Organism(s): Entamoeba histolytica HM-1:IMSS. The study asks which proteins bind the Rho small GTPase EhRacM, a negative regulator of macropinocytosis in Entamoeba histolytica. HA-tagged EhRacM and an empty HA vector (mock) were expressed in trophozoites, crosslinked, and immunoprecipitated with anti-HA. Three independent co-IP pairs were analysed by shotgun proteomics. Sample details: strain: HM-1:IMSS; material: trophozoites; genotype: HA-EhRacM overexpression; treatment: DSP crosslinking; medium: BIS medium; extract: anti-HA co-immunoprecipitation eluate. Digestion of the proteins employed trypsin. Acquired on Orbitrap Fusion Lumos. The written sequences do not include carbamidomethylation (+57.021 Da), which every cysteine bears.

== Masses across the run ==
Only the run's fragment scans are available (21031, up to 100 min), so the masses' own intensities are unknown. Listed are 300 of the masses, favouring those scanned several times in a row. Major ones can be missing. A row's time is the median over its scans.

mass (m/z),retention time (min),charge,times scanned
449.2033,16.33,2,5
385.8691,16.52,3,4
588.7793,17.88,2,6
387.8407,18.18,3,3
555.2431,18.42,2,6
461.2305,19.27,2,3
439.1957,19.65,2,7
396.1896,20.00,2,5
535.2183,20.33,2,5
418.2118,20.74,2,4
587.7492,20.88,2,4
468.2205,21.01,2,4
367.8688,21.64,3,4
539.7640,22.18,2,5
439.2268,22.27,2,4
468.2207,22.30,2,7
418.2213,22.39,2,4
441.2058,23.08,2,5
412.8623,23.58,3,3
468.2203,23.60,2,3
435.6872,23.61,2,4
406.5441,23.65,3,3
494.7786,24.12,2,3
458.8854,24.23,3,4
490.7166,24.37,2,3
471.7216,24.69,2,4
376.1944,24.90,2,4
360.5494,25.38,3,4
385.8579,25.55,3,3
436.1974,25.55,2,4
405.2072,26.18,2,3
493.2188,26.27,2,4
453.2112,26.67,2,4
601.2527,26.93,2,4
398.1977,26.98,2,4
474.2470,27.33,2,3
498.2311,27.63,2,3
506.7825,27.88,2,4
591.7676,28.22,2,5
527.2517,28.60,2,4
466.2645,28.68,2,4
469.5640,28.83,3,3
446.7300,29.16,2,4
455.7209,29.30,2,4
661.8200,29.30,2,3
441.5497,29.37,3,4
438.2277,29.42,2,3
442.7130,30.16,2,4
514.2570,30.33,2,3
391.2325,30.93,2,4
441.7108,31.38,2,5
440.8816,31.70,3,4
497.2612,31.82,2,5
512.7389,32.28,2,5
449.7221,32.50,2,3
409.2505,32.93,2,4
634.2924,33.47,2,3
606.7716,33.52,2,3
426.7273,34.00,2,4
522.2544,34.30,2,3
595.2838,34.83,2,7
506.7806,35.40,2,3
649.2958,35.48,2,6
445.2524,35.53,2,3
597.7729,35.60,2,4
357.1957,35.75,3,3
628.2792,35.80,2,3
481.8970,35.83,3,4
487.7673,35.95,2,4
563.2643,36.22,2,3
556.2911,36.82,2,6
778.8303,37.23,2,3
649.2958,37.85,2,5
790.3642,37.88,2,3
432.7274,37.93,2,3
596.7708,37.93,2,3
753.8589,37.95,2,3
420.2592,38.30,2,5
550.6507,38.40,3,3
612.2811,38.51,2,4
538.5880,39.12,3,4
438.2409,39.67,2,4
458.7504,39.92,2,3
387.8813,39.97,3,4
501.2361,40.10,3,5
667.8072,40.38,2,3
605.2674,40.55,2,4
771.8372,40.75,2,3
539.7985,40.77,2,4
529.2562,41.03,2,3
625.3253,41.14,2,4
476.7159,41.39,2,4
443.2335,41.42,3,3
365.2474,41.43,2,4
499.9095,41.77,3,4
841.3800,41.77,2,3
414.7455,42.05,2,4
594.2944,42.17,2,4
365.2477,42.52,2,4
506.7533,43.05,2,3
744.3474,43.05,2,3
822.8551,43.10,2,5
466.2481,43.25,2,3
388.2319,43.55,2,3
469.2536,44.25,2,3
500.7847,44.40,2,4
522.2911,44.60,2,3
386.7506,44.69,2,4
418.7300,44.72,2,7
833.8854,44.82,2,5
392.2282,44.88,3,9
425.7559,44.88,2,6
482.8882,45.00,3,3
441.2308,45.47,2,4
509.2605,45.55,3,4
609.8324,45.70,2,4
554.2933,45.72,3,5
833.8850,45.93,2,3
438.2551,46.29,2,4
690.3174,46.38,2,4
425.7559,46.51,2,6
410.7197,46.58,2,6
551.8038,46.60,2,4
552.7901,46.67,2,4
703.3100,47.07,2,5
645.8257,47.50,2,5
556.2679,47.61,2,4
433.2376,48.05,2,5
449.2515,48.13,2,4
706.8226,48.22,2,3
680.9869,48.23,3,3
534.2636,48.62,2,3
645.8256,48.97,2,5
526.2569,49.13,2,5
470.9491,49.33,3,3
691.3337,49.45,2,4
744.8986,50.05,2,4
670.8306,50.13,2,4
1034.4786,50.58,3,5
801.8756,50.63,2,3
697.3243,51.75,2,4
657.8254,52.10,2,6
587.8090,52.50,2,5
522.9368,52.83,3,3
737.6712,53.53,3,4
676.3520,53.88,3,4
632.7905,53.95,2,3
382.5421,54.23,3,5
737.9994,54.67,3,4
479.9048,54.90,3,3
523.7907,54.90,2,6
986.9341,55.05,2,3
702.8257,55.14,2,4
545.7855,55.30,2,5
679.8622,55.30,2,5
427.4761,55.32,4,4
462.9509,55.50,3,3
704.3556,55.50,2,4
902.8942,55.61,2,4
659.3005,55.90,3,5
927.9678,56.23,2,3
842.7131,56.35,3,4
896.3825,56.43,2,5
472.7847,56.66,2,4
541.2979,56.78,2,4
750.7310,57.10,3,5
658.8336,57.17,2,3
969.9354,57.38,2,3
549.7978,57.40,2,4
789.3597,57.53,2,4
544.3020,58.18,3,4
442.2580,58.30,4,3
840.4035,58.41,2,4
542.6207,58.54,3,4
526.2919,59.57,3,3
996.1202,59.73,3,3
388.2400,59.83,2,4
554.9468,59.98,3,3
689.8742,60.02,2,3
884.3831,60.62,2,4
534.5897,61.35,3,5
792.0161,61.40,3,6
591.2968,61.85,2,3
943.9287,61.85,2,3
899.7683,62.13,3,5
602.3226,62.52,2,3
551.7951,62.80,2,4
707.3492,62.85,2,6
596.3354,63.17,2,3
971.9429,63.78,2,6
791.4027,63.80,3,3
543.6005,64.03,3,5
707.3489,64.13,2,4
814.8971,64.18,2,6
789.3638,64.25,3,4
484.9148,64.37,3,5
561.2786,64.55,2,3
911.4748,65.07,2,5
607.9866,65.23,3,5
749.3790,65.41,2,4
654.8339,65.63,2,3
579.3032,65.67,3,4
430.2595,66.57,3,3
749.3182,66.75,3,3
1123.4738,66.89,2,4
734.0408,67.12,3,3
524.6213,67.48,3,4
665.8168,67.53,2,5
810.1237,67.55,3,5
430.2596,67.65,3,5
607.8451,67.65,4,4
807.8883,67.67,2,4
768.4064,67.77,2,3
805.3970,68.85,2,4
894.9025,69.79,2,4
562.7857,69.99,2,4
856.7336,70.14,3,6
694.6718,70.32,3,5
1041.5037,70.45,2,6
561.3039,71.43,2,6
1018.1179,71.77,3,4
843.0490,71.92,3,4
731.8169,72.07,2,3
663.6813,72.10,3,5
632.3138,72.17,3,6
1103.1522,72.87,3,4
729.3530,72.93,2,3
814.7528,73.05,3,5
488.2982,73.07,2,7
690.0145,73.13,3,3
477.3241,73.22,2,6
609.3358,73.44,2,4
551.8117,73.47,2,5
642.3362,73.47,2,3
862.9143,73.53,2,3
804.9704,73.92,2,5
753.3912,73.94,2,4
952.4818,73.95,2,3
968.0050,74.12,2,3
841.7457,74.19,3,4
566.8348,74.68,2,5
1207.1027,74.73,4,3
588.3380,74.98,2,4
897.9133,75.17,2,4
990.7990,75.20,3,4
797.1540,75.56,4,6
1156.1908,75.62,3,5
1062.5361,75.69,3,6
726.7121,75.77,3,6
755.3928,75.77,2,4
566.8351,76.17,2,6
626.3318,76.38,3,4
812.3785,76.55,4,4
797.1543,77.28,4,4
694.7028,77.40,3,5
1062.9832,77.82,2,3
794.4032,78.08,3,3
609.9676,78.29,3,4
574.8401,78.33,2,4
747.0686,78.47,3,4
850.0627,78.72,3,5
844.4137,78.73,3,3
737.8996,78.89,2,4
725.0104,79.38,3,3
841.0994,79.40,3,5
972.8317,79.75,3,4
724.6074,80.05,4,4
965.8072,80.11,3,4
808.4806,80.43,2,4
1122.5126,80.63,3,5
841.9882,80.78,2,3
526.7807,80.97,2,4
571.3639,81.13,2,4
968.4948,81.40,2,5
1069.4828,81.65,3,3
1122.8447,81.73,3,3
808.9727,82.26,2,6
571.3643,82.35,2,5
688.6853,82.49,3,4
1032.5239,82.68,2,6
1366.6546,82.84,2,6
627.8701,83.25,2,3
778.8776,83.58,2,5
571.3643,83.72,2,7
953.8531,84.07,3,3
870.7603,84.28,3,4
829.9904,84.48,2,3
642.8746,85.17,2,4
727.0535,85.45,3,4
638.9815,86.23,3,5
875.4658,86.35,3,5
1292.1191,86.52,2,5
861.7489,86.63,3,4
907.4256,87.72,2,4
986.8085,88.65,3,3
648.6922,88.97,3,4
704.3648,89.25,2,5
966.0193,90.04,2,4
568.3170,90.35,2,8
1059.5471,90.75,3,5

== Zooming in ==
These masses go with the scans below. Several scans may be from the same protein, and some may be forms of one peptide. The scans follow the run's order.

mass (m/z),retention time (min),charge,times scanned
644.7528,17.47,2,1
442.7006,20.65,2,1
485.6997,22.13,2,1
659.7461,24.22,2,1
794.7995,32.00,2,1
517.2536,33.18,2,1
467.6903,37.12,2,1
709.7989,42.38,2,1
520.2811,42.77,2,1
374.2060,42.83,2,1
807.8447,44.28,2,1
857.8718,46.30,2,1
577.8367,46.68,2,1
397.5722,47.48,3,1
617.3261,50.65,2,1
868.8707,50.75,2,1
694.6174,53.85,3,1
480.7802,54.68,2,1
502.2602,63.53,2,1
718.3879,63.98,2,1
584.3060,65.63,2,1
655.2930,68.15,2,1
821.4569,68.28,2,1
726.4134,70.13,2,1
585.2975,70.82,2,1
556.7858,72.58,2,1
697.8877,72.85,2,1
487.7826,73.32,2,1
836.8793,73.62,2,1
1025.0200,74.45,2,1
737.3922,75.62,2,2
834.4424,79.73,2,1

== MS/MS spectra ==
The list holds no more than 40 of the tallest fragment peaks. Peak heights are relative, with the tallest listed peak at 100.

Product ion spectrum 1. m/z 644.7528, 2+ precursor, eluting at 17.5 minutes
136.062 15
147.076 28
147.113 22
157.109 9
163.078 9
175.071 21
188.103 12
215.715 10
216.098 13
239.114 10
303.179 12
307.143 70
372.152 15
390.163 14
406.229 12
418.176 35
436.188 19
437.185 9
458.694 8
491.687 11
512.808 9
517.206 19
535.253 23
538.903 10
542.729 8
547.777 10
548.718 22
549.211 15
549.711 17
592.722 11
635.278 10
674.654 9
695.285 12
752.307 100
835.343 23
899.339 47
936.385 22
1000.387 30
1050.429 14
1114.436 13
Annotation: y1+ = 147.11; y2+ = 307.14; y3+ = 436.19; y4+ = 535.25; y5+ = 695.29; y6+ = 752.31; y7+ = 899.34; y8+ = 1000.39; y9+ = 1114.44; b2+ = 175.07; b4+ = 390.16; y3-H2O+ = 418.18; y7-CH4SO+ = 835.34; y8-CH4SO+ = 936.39; y8-H2O++ = 491.69; y9-CH4SO+ = 1050.43; y9-H2O++ = 548.72; y9-NH3++ = 549.21; y10-NH3++ = 592.72; b4-H2O+ = 372.15; a2+ = 147.08; internal-NT-CO = 188.10; internal-NT = 216.10; y9-NH3++ M+1 = 549.71
Rank 1: SSNTM(ox)GCVECK
Certainty: 99%
Alternative assignments: nothing close
Source protein: Tyrosine kinase, putative (EHI_138750, C4M4I1)

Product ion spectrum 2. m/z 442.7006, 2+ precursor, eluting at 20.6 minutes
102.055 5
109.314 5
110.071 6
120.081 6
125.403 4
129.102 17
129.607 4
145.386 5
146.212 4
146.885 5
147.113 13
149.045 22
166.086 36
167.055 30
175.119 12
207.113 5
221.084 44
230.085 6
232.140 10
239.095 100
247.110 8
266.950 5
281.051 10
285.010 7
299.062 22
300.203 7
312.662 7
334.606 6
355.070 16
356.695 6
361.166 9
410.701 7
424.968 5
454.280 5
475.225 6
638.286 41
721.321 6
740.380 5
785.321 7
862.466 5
Annotation: y1+ = 175.12; y2+ = 232.14; y4+ = 475.23; y5+ = 638.29; y6+ = 785.32; b2+ = 247.11; y6-CH4SO+ = 721.32; prec-CH4SO++ = 410.70; imm E = 102.06
Rank 1: VM(ox)YNEGR
Certainty: 99%
Alternative assignments: nothing close
Source protein: Uncharacterized protein (EHI_000530, C4LZA4)

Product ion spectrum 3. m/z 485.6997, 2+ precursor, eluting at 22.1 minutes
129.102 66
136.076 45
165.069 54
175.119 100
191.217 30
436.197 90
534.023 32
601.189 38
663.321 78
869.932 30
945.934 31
Annotation: y1+ = 175.12; y3+ = 436.20; y5+ = 663.32
Rank 1: M(ox)CNITCR
Certainty: 80%
Alternative assignments: nothing close
Source protein: Tyrosine kinase, putative (EHI_138750, C4M4I1), if the peptide is right

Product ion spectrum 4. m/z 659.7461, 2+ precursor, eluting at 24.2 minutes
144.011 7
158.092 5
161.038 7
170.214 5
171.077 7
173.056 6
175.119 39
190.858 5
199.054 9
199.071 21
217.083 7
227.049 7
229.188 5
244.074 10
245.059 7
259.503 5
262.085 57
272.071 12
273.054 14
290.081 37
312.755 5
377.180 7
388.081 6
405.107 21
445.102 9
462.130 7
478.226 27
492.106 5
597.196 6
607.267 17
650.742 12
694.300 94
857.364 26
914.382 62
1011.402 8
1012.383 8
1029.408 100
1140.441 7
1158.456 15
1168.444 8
Annotation: y1+ = 175.12; y3+ = 377.18; y4+ = 478.23; y5+ = 607.27; y6+ = 694.30; y7+ = 857.36; y8+ = 914.38; y9+ = 1029.41; y10+ = 1158.46; b2+ = 290.08; b3+ = 405.11; b4+ = 462.13; y1-NH3+ = 158.09; y9-H2O+ = 1011.40; y9-NH3+ = 1012.38; y10-H2O+ = 1140.44; b2-H2O+ = 272.07; a2+ = 262.09; prec-H2O++ = 650.74; internal-DG = 173.06; internal-SE-H2O = 199.07; internal-SE = 217.08
Rank 1: CEDGYSETSDR
Certainty: 99%
Alternative assignments: nothing close
Source protein: Tyrosine kinase, putative (EHI_138750, C4M4I1)

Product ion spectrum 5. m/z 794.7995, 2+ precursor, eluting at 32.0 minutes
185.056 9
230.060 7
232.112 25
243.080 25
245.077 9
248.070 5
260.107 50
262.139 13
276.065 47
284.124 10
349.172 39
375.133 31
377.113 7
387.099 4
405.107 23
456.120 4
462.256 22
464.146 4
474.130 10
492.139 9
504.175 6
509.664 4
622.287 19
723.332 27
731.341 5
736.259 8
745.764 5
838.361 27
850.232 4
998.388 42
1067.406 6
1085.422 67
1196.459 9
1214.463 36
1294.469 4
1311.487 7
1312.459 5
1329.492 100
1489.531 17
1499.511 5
Annotation: y2+ = 262.14; y3+ = 349.17; y4+ = 462.26; y5+ = 622.29; y6+ = 723.33; y7+ = 838.36; y8+ = 998.39; y9+ = 1085.42; y10+ = 1214.46; y11+ = 1329.49; y12+ = 1489.53; b2+ = 260.11; b3+ = 375.13; b4+ = 504.18; y9-H2O+ = 1067.41; y10-H2O+ = 1196.46; y11-H2O+ = 1311.49; y11-NH3+ = 1312.46; y12-H2O++ = 736.26; a2+ = 232.11; internal-SC-H2O = 230.06; internal-DE = 245.08; internal-SC = 248.07; internal-CD = 276.07; internal-ESC = 377.11; internal-CDE-H2O = 387.10; internal-CDE = 405.11; internal-SCDT = 464.15; internal-CDES = 492.14
Rank 1: VCDESCDTCLSDK
Certainty: 99%
Alternative assignments: nothing close
Source protein: Tyrosine kinase, putative (EHI_138750, C4M4I1)

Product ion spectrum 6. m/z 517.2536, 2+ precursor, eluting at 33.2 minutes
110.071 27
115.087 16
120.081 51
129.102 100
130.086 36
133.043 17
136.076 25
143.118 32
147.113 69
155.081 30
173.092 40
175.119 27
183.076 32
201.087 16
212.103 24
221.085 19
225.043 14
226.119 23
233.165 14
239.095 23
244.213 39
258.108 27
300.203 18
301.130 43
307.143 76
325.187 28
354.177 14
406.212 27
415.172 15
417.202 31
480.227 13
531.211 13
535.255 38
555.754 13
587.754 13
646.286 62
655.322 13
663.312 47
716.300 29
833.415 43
Annotation: y1+ = 147.11; y2+ = 307.14; y3+ = 406.21; y4+ = 535.26; y5+ = 663.31; y7+ = 833.42; b2+ = 201.09; b3+ = 258.11; y1-H2O+ = 129.10; y1-NH3+ = 130.09; y5-NH3+ = 646.29; b2-H2O+ = 183.08; a2+ = 173.09; imm C(cam) = 133.04
Rank 1: EAGLQEVCK
Certainty: 99%
Alternative assignments: nothing close
Source protein: Tyrosine kinase, putative (EHI_138750, C4M4I1)

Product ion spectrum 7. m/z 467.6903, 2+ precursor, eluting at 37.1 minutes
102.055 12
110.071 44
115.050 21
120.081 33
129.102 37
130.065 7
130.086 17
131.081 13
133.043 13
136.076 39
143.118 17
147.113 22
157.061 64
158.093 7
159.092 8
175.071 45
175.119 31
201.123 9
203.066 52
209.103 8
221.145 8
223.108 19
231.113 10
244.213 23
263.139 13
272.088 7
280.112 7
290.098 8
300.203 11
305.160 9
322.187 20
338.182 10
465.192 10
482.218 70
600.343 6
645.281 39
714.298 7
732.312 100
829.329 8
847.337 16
Annotation: y1+ = 175.12; y2+ = 322.19; y3+ = 482.22; y4+ = 645.28; y5+ = 732.31; y6+ = 847.34; b2+ = 203.07; b3+ = 290.10; y1-NH3+ = 158.09; y2-NH3+ = 305.16; y3-NH3+ = 465.19; y5-H2O+ = 714.30; y6-H2O+ = 829.33; b3-H2O+ = 272.09; a2+ = 175.07; imm F = 120.08; imm C(cam) = 133.04; imm Y = 136.08
Rank 1: SDSYCFR
Certainty: 99%
Alternative assignments: nothing close
Source protein: Tyrosine kinase, putative (EHI_138750, C4M4I1)

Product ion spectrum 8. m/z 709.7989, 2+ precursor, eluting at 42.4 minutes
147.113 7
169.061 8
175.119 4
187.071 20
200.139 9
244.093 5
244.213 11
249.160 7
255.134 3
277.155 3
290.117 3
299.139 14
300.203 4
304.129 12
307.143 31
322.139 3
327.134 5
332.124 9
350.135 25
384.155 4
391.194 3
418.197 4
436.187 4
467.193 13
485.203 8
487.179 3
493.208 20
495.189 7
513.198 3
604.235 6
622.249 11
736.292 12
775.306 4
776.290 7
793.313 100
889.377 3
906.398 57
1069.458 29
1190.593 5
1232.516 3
Annotation: y1+ = 147.11; y2+ = 307.14; y3+ = 436.19; y4+ = 493.21; y5+ = 622.25; y6+ = 736.29; y7+ = 793.31; y8+ = 906.40; y9+ = 1069.46; y10+ = 1232.52; b2+ = 187.07; b3+ = 350.14; b4+ = 513.20; y2-NH3+ = 290.12; y5-H2O+ = 604.24; y7-H2O+ = 775.31; y7-NH3+ = 776.29; y8-NH3+ = 889.38; b2-H2O+ = 169.06; b3-H2O+ = 332.12; b4-H2O+ = 495.19; a3+ = 322.14; a4+ = 485.20; internal-NE = 244.09; internal-YL-CO = 249.16; internal-YL = 277.16; internal-YY-CO = 299.14; internal-YY = 327.13; internal-GYY = 384.16
Rank 1: EGYYLGNEGECK
Certainty: 99%
Alternative assignments: nothing close
Source protein: Tyrosine kinase, putative (EHI_138750, C4M4I1)

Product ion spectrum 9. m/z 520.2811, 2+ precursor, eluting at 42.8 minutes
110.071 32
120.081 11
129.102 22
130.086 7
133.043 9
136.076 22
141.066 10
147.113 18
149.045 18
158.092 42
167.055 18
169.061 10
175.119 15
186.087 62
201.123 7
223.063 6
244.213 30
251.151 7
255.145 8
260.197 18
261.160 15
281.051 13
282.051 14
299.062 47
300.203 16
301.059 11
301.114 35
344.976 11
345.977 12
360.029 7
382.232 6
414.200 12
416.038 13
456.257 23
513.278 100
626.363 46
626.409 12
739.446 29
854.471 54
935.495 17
Annotation: y1+ = 175.12; y4+ = 456.26; y5+ = 513.28; y6+ = 626.36; y7+ = 739.45; y8+ = 854.47; b2+ = 186.09; b3+ = 301.11; b4+ = 414.20; y2-NH3+ = 255.15; b2-NH3+ = 169.06; a2+ = 158.09
Rank 1: NADLLGPSPR
Certainty: 99%
Alternative assignments: nothing close
Source protein: Ras GTPase-activating protein, putative (EHI_105250, C4M129)

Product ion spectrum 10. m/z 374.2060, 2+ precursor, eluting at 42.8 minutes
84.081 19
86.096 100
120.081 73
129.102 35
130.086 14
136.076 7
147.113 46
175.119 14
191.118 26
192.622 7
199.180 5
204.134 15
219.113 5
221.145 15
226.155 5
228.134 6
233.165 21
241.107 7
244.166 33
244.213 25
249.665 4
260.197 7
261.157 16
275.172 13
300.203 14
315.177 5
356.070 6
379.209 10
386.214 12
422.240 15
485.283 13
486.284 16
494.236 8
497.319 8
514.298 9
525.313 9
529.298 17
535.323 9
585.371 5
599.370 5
Annotation: y1+ = 147.11; y2+ = 244.17; y5+ = 529.30; b2+ = 219.11; y1-H2O+ = 129.10; y1-NH3+ = 130.09; y2-H2O+ = 226.16; a2+ = 191.12; imm K-NH3 = 84.08; imm L/I = 86.10; imm F = 120.08
Rank 1: AFGDIPK
Certainty: 85%
Alternative assignments: nothing close
Source protein: Ras GTPase-activating protein, putative (EHI_105250, C4M129)

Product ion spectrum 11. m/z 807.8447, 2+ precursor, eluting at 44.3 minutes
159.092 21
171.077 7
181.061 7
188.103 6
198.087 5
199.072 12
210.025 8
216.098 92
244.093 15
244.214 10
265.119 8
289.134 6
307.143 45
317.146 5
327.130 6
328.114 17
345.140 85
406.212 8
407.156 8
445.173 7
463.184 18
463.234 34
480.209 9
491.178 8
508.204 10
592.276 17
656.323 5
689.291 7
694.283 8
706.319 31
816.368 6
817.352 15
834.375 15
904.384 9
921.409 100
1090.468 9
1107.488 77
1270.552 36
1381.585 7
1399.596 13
Annotation: y2+ = 307.14; y3+ = 406.21; y4+ = 463.23; y5+ = 592.28; y6+ = 706.32; y7+ = 834.38; y8+ = 921.41; y9+ = 1107.49; y10+ = 1270.55; y11+ = 1399.60; b2+ = 216.10; b3+ = 345.14; b4+ = 508.20; b5+ = 694.28; y2-H2O+ = 289.13; y6-NH3+ = 689.29; y7-H2O+ = 816.37; y7-NH3+ = 817.35; y8-NH3+ = 904.38; y9-NH3+ = 1090.47; y11-H2O+ = 1381.59; b2-H2O+ = 198.09; b2-NH3+ = 199.07; b3-H2O+ = 327.13; b3-NH3+ = 328.11; b4-NH3+ = 491.18; a2+ = 188.10; a3+ = 317.15; a4+ = 480.21; internal-NE = 244.09; internal-NEY = 407.16; imm W = 159.09
Rank 1: TNEYWSQNEGVCK
Certainty: 99%
Alternative assignments: nothing close
Source protein: Tyrosine kinase, putative (EHI_138750, C4M4I1)

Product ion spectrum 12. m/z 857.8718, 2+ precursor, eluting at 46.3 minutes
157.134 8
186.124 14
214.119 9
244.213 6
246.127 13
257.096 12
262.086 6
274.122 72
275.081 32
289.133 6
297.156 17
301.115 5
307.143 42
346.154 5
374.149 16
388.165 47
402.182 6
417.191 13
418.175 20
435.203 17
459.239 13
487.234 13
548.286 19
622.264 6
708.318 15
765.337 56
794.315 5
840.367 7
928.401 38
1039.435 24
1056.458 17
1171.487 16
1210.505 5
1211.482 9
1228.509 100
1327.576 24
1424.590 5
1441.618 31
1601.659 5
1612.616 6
Annotation: y2+ = 307.14; y3+ = 435.20; y4+ = 548.29; y5+ = 708.32; y6+ = 765.34; y7+ = 928.40; y8+ = 1056.46; y9+ = 1171.49; y10+ = 1228.51; y11+ = 1327.58; y12+ = 1441.62; y13+ = 1601.66; b2+ = 274.12; b3+ = 388.17; b4+ = 487.23; y2-H2O+ = 289.13; y3-H2O+ = 417.19; y3-NH3+ = 418.18; y8-NH3+ = 1039.44; y10-H2O+ = 1210.51; y10-NH3+ = 1211.48; y12-NH3+ = 1424.59; a2+ = 246.13; a4+ = 459.24; internal-NV-CO = 186.12; internal-NV = 214.12; internal-CN = 275.08; internal-GDQ = 301.12; internal-CNV = 374.15; internal-CLQ = 402.18
Rank 1: ICNVGDQYGCLQCK
Certainty: 99%
Alternative assignments: nothing close
Source protein: Tyrosine kinase, putative (EHI_138750, C4M4I1)

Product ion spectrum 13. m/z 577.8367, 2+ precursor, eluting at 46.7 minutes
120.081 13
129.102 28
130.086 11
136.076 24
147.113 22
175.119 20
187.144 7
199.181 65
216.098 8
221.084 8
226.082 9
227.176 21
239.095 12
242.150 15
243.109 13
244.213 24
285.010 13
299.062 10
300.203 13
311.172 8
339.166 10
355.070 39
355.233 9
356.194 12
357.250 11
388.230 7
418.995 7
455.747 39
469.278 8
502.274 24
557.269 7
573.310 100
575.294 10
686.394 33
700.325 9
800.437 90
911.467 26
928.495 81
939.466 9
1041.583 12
Annotation: y1+ = 175.12; y3+ = 388.23; y4+ = 502.27; y5+ = 573.31; y6+ = 686.39; y7+ = 800.44; y8+ = 928.50; y9+ = 1041.58; b2+ = 227.18; b3+ = 355.23; b4+ = 469.28; y8-NH3+ = 911.47; a2+ = 199.18; internal-LQ = 242.15; internal-QN = 243.11; internal-LQN = 356.19
Rank 1: ILQNIANNVR
Certainty: 99%
Alternative assignments: nothing close
Source protein: Ras GTPase-activating protein, putative (EHI_105250, C4M129)

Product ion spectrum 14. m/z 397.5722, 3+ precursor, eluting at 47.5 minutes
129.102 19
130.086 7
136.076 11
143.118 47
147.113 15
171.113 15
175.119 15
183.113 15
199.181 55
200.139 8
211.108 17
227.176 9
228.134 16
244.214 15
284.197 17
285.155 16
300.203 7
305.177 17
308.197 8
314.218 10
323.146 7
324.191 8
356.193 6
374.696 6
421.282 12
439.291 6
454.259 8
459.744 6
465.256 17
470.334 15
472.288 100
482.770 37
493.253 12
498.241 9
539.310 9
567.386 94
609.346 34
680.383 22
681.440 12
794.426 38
Annotation: y1+ = 175.12; y4+ = 472.29; y5+ = 609.35; y5++ = 305.18; y6+ = 680.38; y7+ = 794.43; y8++ = 454.26; y9++ = 482.77; y10++ = 539.31; b2+ = 227.18; b3+ = 284.20; y4-NH3++ = 228.13; a2+ = 199.18; internal-IG-CO = 143.12; internal-IG = 171.11; internal-GIN = 285.16; internal-NAH = 323.15; internal-GINA = 356.19
Rank 1: IIGINAHPSIR
Certainty: 99%
Alternative assignments: nothing close
Source protein: Ras GTPase-activating protein, putative (EHI_105250, C4M129)

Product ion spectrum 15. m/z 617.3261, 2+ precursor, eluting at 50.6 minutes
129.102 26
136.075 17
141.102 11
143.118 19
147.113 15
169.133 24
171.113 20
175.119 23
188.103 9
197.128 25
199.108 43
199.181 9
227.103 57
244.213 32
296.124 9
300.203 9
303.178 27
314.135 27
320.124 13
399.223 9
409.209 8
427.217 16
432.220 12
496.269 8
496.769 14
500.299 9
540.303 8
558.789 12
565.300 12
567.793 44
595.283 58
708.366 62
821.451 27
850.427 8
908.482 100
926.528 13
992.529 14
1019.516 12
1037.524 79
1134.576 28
Annotation: y1+ = 175.12; y2+ = 303.18; y3+ = 432.22; y4+ = 595.28; y5+ = 708.37; y6+ = 821.45; y7+ = 908.48; y8+ = 1037.52; y9+ = 1134.58; y9++ = 567.79; b2+ = 197.13; y8-H2O+ = 1019.52; y9-H2O++ = 558.79; a2+ = 169.13; internal-PE-CO = 199.11; internal-PE = 227.10; internal-PES-H2O = 296.12; internal-PES = 314.14; internal-PESL = 427.22; internal-PESLI = 540.30; imm Y = 136.08
Rank 1: VPESLIYEQR
Certainty: 99%
Alternative assignments: nothing close
Source protein: Ras GTPase-activating protein, putative (EHI_105250, C4M129)

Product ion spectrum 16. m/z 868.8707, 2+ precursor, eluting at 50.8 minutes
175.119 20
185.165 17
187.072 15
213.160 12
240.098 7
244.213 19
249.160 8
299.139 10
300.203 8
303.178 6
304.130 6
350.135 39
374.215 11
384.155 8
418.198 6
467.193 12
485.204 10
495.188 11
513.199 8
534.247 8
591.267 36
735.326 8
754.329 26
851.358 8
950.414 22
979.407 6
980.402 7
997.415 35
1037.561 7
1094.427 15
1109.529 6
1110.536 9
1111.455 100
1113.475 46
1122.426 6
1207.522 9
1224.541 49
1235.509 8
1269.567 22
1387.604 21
Annotation: y1+ = 175.12; y2+ = 303.18; y3+ = 374.22; y4+ = 534.25; y5+ = 591.27; y6+ = 754.33; y8+ = 997.42; y9+ = 1111.46; y10+ = 1224.54; y11+ = 1387.60; b2+ = 187.07; b3+ = 350.14; b4+ = 513.20; y8-H2O+ = 979.41; y9-NH3+ = 1094.43; y10-NH3+ = 1207.52; b4-H2O+ = 495.19; b7-H2O+ = 851.36; a4+ = 485.20; internal-GYY = 384.16; y8-H2O+ M+1 = 980.40
Rank 1: EGYYLNENYGCAQR
Certainty: 99%
Alternative assignments: nothing close
Source protein: Tyrosine kinase, putative (EHI_138750, C4M4I1)

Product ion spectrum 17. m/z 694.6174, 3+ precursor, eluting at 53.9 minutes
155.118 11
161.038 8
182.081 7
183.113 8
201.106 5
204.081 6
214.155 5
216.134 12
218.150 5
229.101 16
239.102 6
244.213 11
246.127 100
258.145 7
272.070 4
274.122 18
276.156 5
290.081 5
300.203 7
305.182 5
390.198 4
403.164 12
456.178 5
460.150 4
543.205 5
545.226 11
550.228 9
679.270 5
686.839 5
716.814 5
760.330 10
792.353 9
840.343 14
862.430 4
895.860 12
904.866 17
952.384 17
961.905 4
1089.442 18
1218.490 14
Annotation: y2+ = 276.16; y3+ = 390.20; y4+ = 550.23; y5+ = 679.27; y6+ = 792.35; y7+ = 952.38; y8+ = 1089.44; y8++ = 545.23; y9+ = 1218.49; y11++ = 716.81; y12++ = 760.33; y13++ = 840.34; y14++ = 904.87; b2+ = 274.12; b3+ = 403.16; y2-H2O+ = 258.15; y14-H2O++ = 895.86; a2+ = 246.13; internal-EC-H2O = 272.07; internal-EC = 290.08
Rank 1: CLECSTIEHCLECNEK
Certainty: 99%
Alternative assignments: nothing close
Source protein: Tyrosine kinase, putative (EHI_138750, C4M4I1)

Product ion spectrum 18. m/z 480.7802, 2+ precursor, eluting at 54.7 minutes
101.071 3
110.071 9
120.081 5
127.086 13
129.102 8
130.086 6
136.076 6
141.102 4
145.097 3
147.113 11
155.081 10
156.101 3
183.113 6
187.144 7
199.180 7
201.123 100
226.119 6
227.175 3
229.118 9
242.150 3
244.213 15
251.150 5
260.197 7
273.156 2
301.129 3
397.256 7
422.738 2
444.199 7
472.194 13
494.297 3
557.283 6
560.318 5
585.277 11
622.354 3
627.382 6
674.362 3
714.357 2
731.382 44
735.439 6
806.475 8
Annotation: y1+ = 147.11; y2+ = 260.20; y4+ = 494.30; y5+ = 622.35; y6+ = 735.44; y7+ = 806.48; b2+ = 155.08; b3+ = 226.12; y1-H2O+ = 129.10; y1-NH3+ = 130.09; a2+ = 127.09; imm Q = 101.07; imm Y = 136.08
Rank 1: GPALQAYLK
Certainty: 99%
Alternative assignments: nothing close
Source protein: Ras GTPase-activating protein, putative (EHI_105250, C4M129)

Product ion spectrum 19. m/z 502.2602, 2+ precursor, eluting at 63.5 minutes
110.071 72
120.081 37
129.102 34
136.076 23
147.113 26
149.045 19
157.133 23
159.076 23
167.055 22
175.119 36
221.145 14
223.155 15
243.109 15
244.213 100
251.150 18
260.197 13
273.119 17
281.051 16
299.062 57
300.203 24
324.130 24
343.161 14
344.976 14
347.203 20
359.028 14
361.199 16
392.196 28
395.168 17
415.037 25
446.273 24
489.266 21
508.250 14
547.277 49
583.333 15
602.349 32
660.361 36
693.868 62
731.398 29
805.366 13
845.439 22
Annotation: y1+ = 175.12; y2+ = 361.20; y3+ = 547.28; y4+ = 660.36; y5+ = 731.40; y6+ = 845.44; b2+ = 159.08; b3+ = 273.12; internal-GNA = 243.11
Rank 1: TGNALWWR
Certainty: 99%
Alternative assignments: nothing close
Source protein: Tyrosine kinase, putative (EHI_138750, C4M4I1)

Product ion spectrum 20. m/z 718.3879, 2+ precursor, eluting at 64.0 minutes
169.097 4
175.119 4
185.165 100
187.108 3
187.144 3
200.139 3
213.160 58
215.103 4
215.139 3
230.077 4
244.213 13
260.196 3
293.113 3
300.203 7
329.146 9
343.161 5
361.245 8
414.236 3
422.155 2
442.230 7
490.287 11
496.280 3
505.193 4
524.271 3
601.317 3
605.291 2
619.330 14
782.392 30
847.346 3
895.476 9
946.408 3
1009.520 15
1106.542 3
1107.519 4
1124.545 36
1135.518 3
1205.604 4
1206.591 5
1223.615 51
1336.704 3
Annotation: y2+ = 260.20; y3+ = 361.25; y4+ = 490.29; y5+ = 619.33; y6+ = 782.39; y7+ = 895.48; y8+ = 1009.52; y9+ = 1124.55; y10+ = 1223.62; y11+ = 1336.70; b2+ = 213.16; y5-H2O+ = 601.32; y9-H2O+ = 1106.54; y9-NH3+ = 1107.52; y10-H2O+ = 1205.60; y10-NH3+ = 1206.59; b5-NH3+ = 524.27; a2+ = 185.17; internal-VD-CO = 187.11; internal-TI-CO = 187.14; internal-VD = 215.10; internal-TI = 215.14; internal-DN = 230.08; internal-YE = 293.11; internal-VDN = 329.15; internal-DNL = 343.16; internal-YEE = 422.16; internal-IVDN = 442.23
Rank 1: VIVDNLYEETIK
Certainty: 99%
Alternative assignments: nothing close
Source protein: Tyrosine kinase, putative (EHI_138750, C4M4I1)

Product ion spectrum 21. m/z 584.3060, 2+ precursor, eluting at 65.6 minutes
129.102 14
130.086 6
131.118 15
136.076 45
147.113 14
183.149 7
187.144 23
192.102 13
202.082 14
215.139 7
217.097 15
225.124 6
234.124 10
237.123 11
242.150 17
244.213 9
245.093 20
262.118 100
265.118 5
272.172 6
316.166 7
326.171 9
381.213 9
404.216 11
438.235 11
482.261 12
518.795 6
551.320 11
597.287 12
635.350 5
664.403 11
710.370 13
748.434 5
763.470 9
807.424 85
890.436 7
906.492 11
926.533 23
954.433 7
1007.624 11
Annotation: y1+ = 147.11; y3+ = 381.21; y4+ = 482.26; y5+ = 597.29; y6+ = 710.37; y7+ = 807.42; y7++ = 404.22; y8+ = 906.49; b2+ = 262.12; y1-H2O+ = 129.10; y1-NH3+ = 130.09; b2-NH3+ = 245.09; a2+ = 234.12; internal-PID = 326.17
Rank 1: FNVPIDTSFK
Certainty: 99%
Alternative assignments: nothing close
Source protein: Tyrosine kinase, putative (EHI_138750, C4M4I1)
Further peaks fit a co-eluting peptide: IQYVILGYAK/2 at m/z 584.34, with b2+ = 242.15; y4+ = 438.24; y5+ = 551.32; y6+ = 664.40; y7+ = 763.47; y8+ = 926.53

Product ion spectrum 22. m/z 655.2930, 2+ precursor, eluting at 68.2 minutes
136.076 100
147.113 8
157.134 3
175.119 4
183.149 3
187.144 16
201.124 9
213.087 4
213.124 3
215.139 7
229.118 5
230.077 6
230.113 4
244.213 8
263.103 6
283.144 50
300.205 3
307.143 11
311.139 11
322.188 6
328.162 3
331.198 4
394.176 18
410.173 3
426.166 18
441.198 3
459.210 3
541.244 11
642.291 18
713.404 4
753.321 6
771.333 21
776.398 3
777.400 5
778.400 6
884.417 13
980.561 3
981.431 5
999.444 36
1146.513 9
Annotation: y1+ = 147.11; y2+ = 307.14; y3+ = 394.18; y4+ = 541.24; y5+ = 642.29; y6+ = 771.33; y7+ = 884.42; y8+ = 999.44; y9+ = 1146.51; b2+ = 311.14; b3+ = 426.17; y6-H2O+ = 753.32; y8-H2O+ = 981.43; a2+ = 283.14; internal-DI-CO = 201.12; internal-DI = 229.12; internal-FD = 263.10; internal-DIET = 459.21; imm Y = 136.08
Rank 1: YFDIETFSCK
Certainty: 99%
Alternative assignments: nothing close
Source protein: Tyrosine kinase, putative (EHI_138750, C4M4I1)

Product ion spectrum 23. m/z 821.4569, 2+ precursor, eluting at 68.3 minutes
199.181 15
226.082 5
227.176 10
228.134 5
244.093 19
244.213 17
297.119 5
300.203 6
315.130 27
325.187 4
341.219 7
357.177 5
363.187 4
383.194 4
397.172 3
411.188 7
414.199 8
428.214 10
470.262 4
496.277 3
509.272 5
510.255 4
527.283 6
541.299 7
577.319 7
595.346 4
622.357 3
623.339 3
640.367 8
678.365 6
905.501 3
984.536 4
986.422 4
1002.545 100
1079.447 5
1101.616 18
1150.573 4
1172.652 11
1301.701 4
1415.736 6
Annotation: y3+ = 363.19; y5+ = 577.32; y6+ = 678.37; y8+ = 905.50; y9+ = 1002.55; y10+ = 1101.62; y11+ = 1172.65; y12+ = 1301.70; y13+ = 1415.74; b2+ = 227.18; b3+ = 341.22; b4+ = 470.26; b5+ = 541.30; b6+ = 640.37; y9-H2O+ = 984.54; b6-H2O+ = 622.36; b6-NH3+ = 623.34; a2+ = 199.18; internal-NE-H2O = 226.08; internal-LN = 228.13; internal-NE = 244.09; internal-NEA-H2O = 297.12; internal-NEA = 315.13; internal-PNL = 325.19; internal-LNE = 357.18; internal-NEAV = 414.20; internal-LNEA = 428.21; internal-PNLTT = 527.28
Rank 1: LLNEAVPNLTTLSEK
Certainty: 99%
Alternative assignments: nothing close
Source protein: Ras GTPase-activating protein, putative (EHI_105250, C4M129)

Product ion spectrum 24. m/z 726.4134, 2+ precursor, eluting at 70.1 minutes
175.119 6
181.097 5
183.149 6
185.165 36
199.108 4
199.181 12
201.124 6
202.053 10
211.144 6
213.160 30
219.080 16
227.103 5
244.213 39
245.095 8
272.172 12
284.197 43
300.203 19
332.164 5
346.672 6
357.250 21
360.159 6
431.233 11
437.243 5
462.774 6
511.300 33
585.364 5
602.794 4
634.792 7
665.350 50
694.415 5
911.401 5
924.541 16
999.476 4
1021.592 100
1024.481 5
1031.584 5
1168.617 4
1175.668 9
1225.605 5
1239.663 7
Annotation: y3+ = 357.25; y5+ = 585.36; y8+ = 924.54; y8++ = 462.77; y9+ = 1021.59; y9++ = 511.30; y11+ = 1239.66; b2+ = 213.16; b3+ = 284.20; b4+ = 431.23; y11-CH4SO+ = 1175.67; b10-CH4SO+ = 1031.58; a2+ = 185.17; prec-CH4SO++ = 694.42; internal-PL-CO = 183.15; internal-PL = 211.14; internal-AM(ox) = 219.08; internal-M(ox)P = 245.10; internal-IAM(ox) = 332.16; internal-PPLE = 437.24; internal-PPLELD = 665.35
Rank 1: VIAM(ox)PPLELDPIK
Certainty: 99%
Alternative assignments: nothing close
Source protein: Ras GTPase-activating protein, putative (EHI_105250, C4M129)

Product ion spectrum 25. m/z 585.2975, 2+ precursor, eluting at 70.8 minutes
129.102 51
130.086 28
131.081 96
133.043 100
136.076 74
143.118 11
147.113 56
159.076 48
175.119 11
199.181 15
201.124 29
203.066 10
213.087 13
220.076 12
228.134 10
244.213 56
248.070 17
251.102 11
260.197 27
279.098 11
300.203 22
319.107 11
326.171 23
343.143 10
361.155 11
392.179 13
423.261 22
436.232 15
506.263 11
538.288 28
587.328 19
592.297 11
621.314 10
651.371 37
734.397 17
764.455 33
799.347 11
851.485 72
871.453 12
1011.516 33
Annotation: y1+ = 147.11; y2+ = 260.20; y3+ = 423.26; y4+ = 538.29; y5+ = 651.37; y6+ = 764.46; y7+ = 851.49; y8+ = 1011.52; y8++ = 506.26; b2+ = 159.08; b3+ = 319.11; y1-H2O+ = 129.10; y1-NH3+ = 130.09; a2+ = 131.08; internal-SL = 201.12; internal-CS-CO = 220.08; internal-CS = 248.07; internal-DY-CO = 251.10; internal-DY = 279.10; internal-CSL-H2O = 343.14; internal-CSL = 361.16; internal-LDY = 392.18; imm C(cam) = 133.04; imm Y = 136.08
Rank 1: SACSLLDYIK
Certainty: 99%
Alternative assignments: nothing close
Source protein: Uncharacterized protein (EHI_175060, C4LZN1)

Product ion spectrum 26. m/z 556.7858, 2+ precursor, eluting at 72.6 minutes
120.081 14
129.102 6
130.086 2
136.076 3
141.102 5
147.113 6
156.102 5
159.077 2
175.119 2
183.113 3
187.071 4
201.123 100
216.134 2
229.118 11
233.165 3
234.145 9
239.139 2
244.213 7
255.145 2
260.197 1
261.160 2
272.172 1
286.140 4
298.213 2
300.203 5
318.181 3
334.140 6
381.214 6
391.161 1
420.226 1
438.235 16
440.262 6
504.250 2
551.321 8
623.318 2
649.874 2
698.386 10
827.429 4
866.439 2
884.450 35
Annotation: y1+ = 147.11; y2+ = 234.15; y3+ = 381.21; y4+ = 438.24; y5+ = 551.32; y6+ = 698.39; y7+ = 827.43; y8+ = 884.45; b2+ = 229.12; b3+ = 286.14; y1-H2O+ = 129.10; y1-NH3+ = 130.09; y2-H2O+ = 216.13; y4-H2O+ = 420.23; y8-H2O+ = 866.44; a2+ = 201.12; internal-GE-CO = 159.08; internal-GE = 187.07; internal-FI-CO = 233.17; internal-FI = 261.16; internal-FIG = 318.18; internal-GEF = 334.14; imm F = 120.08
Rank 1: DIGEFIGFSK
Certainty: 99%
Alternative assignments: nothing close
Source protein: Ras GTPase-activating protein, putative (EHI_105250, C4M129)

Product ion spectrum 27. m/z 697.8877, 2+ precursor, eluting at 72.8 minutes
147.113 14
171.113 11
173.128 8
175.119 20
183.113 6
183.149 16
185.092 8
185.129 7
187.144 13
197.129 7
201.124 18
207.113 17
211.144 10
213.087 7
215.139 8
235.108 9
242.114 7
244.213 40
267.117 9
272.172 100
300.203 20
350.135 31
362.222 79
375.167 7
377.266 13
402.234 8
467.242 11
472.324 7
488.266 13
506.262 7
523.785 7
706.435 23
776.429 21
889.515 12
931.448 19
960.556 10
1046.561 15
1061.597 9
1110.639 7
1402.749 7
Annotation: y1+ = 175.12; y2+ = 272.17; y6+ = 776.43; y7+ = 889.52; y8+ = 960.56; y9+ = 1061.60; b2+ = 171.11; b5+ = 506.26
Rank 1: IGYTAIYIIDPR
Certainty: 99%
Alternative assignments: nothing close
Source protein: Ras GTPase-activating protein, putative (EHI_105250, C4M129)

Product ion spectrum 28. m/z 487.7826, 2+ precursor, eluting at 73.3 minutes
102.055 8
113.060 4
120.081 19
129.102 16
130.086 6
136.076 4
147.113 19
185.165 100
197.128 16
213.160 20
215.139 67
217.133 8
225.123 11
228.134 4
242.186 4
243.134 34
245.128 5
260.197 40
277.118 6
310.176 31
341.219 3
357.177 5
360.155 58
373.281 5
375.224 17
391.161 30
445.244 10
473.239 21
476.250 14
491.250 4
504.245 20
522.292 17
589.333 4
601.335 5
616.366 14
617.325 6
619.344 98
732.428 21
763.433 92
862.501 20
Annotation: y1+ = 147.11; y2+ = 260.20; y3+ = 375.22; y4+ = 522.29; y5+ = 619.34; y5++ = 310.18; y6+ = 732.43; b2+ = 243.13; y1-H2O+ = 129.10; y1-NH3+ = 130.09; y2-H2O+ = 242.19; y5-H2O+ = 601.34; b2-H2O+ = 225.12; a1+ = 102.06; a2+ = 215.14; internal-PF-CO = 217.13; internal-PF = 245.13; internal-PFD = 360.16; internal-LPFD = 473.24; imm F = 120.08
Rank 1: ELLPFDLK
Certainty: 99%
Alternative assignments: nothing close
Source protein: Tyrosine kinase, putative (EHI_138750, C4M4I1)
Further peaks fit a co-eluting peptide: LVFENLLK/2 at m/z 488.30, with b2+ = 213.16; y3+ = 373.28; y5+ = 616.37; y6+ = 763.43; y7+ = 862.50

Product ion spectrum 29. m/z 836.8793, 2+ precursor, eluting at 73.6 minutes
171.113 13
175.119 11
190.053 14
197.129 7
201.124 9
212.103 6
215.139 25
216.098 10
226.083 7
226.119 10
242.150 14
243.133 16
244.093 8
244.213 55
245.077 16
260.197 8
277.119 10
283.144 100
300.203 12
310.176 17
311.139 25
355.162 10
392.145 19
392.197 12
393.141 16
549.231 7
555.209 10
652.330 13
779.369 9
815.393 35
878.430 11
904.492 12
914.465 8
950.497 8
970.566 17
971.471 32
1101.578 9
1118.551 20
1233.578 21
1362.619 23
Annotation: y2+ = 310.18; y5+ = 652.33; y6+ = 815.39; y7+ = 914.47; y9+ = 1118.55; y10+ = 1233.58; y11+ = 1362.62; b2+ = 311.14; b4+ = 555.21; a2+ = 283.14; internal-ED = 245.08; internal-FE = 277.12; internal-FED = 392.15; internal-YND = 393.14
Rank 1: YFEDFGVYNDIYK
Certainty: 99%
Alternative assignments: nothing close
Source protein: Tyrosine kinase, putative (EHI_138750, C4M4I1)

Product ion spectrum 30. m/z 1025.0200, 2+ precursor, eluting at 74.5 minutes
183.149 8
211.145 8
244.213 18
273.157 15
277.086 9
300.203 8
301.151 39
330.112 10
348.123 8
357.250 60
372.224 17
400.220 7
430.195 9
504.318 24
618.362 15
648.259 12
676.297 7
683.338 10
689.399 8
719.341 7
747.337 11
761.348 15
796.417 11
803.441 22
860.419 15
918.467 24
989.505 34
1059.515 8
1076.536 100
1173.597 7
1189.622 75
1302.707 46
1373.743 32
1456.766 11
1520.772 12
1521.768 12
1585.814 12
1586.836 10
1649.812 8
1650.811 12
Annotation: y3+ = 357.25; y4+ = 504.32; y5+ = 618.36; y6+ = 689.40; y7+ = 803.44; y8+ = 918.47; y9+ = 989.51; y10+ = 1076.54; y11+ = 1189.62; y12+ = 1302.71; y13+ = 1373.74; y14+ = 1520.77; y15+ = 1649.81; b4+ = 301.15; b5+ = 400.22; b7+ = 676.30; b8+ = 747.34; b9+ = 860.42; y10-NH3+ = 1059.52; y15-CH4SO+ = 1585.81; b8-CH4SO+ = 683.34; b9-CH4SO+ = 796.42; a4+ = 273.16; a5+ = 372.22; a8+ = 719.34; internal-PL-CO = 183.15; internal-PL = 211.15; internal-EM(ox) = 277.09; internal-EM(ox)A-H2O = 330.11; internal-EM(ox)A = 348.12; y14+ M+1 = 1521.77; y15+ M+1 = 1650.81
Rank 1: VSGGVEM(ox)ALLSADNANFPLK
Certainty: 99%
Alternative assignments: nothing close
Source protein: Tyrosine kinase, putative (EHI_138750, C4M4I1)

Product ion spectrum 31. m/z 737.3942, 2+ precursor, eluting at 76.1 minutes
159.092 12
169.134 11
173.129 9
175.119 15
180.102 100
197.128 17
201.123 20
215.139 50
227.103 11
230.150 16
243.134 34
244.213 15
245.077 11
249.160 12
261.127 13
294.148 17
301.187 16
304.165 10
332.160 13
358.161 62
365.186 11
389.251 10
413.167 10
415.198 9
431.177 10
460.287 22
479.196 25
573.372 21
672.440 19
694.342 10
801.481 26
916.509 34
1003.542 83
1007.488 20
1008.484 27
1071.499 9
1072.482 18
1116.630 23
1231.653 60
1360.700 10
Annotation: y1+ = 175.12; y3+ = 389.25; y4+ = 460.29; y5+ = 573.37; y6+ = 672.44; y7+ = 801.48; y8+ = 916.51; y9+ = 1003.54; y10+ = 1116.63; y11+ = 1231.65; y12+ = 1360.70; b2+ = 243.13; b3+ = 358.16; a2+ = 215.14; internal-LS-CO = 173.13; internal-LS = 201.12; internal-ED = 245.08; internal-DLSD = 431.18
Rank 1: LEDLSDEVIATLR
Certainty: 99%
Alternative assignments: nothing close
Source protein: Ras GTPase-activating protein, putative (EHI_105250, C4M129)

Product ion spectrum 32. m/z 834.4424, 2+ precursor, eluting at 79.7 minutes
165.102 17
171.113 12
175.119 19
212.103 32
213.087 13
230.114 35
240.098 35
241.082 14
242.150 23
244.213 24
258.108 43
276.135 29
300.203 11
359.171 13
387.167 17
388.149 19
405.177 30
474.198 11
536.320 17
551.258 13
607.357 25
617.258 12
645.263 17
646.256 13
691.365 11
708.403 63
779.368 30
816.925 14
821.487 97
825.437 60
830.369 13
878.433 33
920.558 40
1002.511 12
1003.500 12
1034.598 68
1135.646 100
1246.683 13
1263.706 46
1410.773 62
Annotation: y1+ = 175.12; y4+ = 536.32; y5+ = 607.36; y6+ = 708.40; y7+ = 821.49; y8+ = 920.56; y9+ = 1034.60; y10+ = 1135.65; y11+ = 1263.71; y12+ = 1410.77; b2+ = 258.11; b3+ = 405.18; y11-NH3+ = 1246.68; b2-H2O+ = 240.10; b2-NH3+ = 241.08; b3-H2O+ = 387.17; b3-NH3+ = 388.15; b5-NH3+ = 617.26; b7-NH3+ = 830.37; a2+ = 230.11; prec-H2O++ = 825.44; internal-FQ = 276.14
Rank 1: QEFQTNVLTATLFR
Certainty: 99%
Alternative assignments: nothing close
Source protein: Ras GTPase-activating protein, putative (EHI_105250, C4M129)

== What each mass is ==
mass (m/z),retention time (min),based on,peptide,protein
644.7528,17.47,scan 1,SSNTM(ox)GCVECK,"Tyrosine kinase, putative (C4M4I1)"
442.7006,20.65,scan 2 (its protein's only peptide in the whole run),VM(ox)YNEGR,Uncharacterized protein (C4LZA4) (rests on one peptide)
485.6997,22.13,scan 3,M(ox)CNITCR (uncertain),"Tyrosine kinase, putative (C4M4I1), if the peptide is right"
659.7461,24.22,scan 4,CEDGYSETSDR,"Tyrosine kinase, putative (C4M4I1)"
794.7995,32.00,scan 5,VCDESCDTCLSDK,"Tyrosine kinase, putative (C4M4I1)"
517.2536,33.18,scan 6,EAGLQEVCK,"Tyrosine kinase, putative (C4M4I1)"
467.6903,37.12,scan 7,SDSYCFR,"Tyrosine kinase, putative (C4M4I1)"
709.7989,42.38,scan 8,EGYYLGNEGECK,"Tyrosine kinase, putative (C4M4I1)"
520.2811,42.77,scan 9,NADLLGPSPR,"Ras GTPase-activating protein, putative (C4M129)"
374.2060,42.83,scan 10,AFGDIPK,"Ras GTPase-activating protein, putative (C4M129)"
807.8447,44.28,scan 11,TNEYWSQNEGVCK,"Tyrosine kinase, putative (C4M4I1)"
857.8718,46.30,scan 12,ICNVGDQYGCLQCK,"Tyrosine kinase, putative (C4M4I1)"
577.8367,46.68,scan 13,ILQNIANNVR,"Ras GTPase-activating protein, putative (C4M129)"
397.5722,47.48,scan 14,IIGINAHPSIR,"Ras GTPase-activating protein, putative (C4M129)"
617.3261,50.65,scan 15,VPESLIYEQR,"Ras GTPase-activating protein, putative (C4M129)"
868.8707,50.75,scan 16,EGYYLNENYGCAQR,"Tyrosine kinase, putative (C4M4I1)"
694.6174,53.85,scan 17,CLECSTIEHCLECNEK,"Tyrosine kinase, putative (C4M4I1)"
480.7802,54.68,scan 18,GPALQAYLK,"Ras GTPase-activating protein, putative (C4M129)"
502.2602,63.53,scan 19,TGNALWWR,"Tyrosine kinase, putative (C4M4I1)"
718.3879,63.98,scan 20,VIVDNLYEETIK,"Tyrosine kinase, putative (C4M4I1)"
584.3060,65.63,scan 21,FNVPIDTSFK,"Tyrosine kinase, putative (C4M4I1)"
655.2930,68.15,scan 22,YFDIETFSCK,"Tyrosine kinase, putative (C4M4I1)"
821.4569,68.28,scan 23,LLNEAVPNLTTLSEK,"Ras GTPase-activating protein, putative (C4M129)"
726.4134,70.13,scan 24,VIAM(ox)PPLELDPIK,"Ras GTPase-activating protein, putative (C4M129)"
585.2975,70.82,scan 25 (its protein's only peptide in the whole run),SACSLLDYIK,Uncharacterized protein (C4LZN1) (rests on one peptide)
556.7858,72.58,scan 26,DIGEFIGFSK,"Ras GTPase-activating protein, putative (C4M129)"
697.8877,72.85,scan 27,IGYTAIYIIDPR,"Ras GTPase-activating protein, putative (C4M129)"
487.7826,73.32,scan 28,ELLPFDLK,"Tyrosine kinase, putative (C4M4I1)"
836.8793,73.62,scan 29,YFEDFGVYNDIYK,"Tyrosine kinase, putative (C4M4I1)"
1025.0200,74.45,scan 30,VSGGVEM(ox)ALLSADNANFPLK,"Tyrosine kinase, putative (C4M4I1)"
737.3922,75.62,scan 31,LEDLSDEVIATLR,"Ras GTPase-activating protein, putative (C4M129)"
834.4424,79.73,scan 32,QEFQTNVLTATLFR,"Ras GTPase-activating protein, putative (C4M129)"

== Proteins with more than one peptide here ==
- Scans 1, 4, 5, 6, 7, 8, 11, 12, 16, 17, 19, 20, 21, 22, 28, 29 and 30: 17 peptides of Tyrosine kinase, putative (EHI_138750, C4M4I1). These scans cover residues 19-31, 51-73, 153-162, 265-287, 298-304, 326-339, 356-365, 422-434, 466-478, 491-498, 584-599, 604-614, 667-686, 701-712 and 892-899 of its 1088 residues. Scan 3 may belong here too.
- Scans 9, 10, 13, 14, 15, 18, 23, 24, 26, 27, 31 and 32: 12 peptides of Ras GTPase-activating protein, putative (EHI_105250, C4M129). These scans cover residues 85-98, 130-142, 166-178, 255-264, 282-290, 322-336, 370-379, 481-491, 512-528, 545-556 and 568-577 of its 727 residues.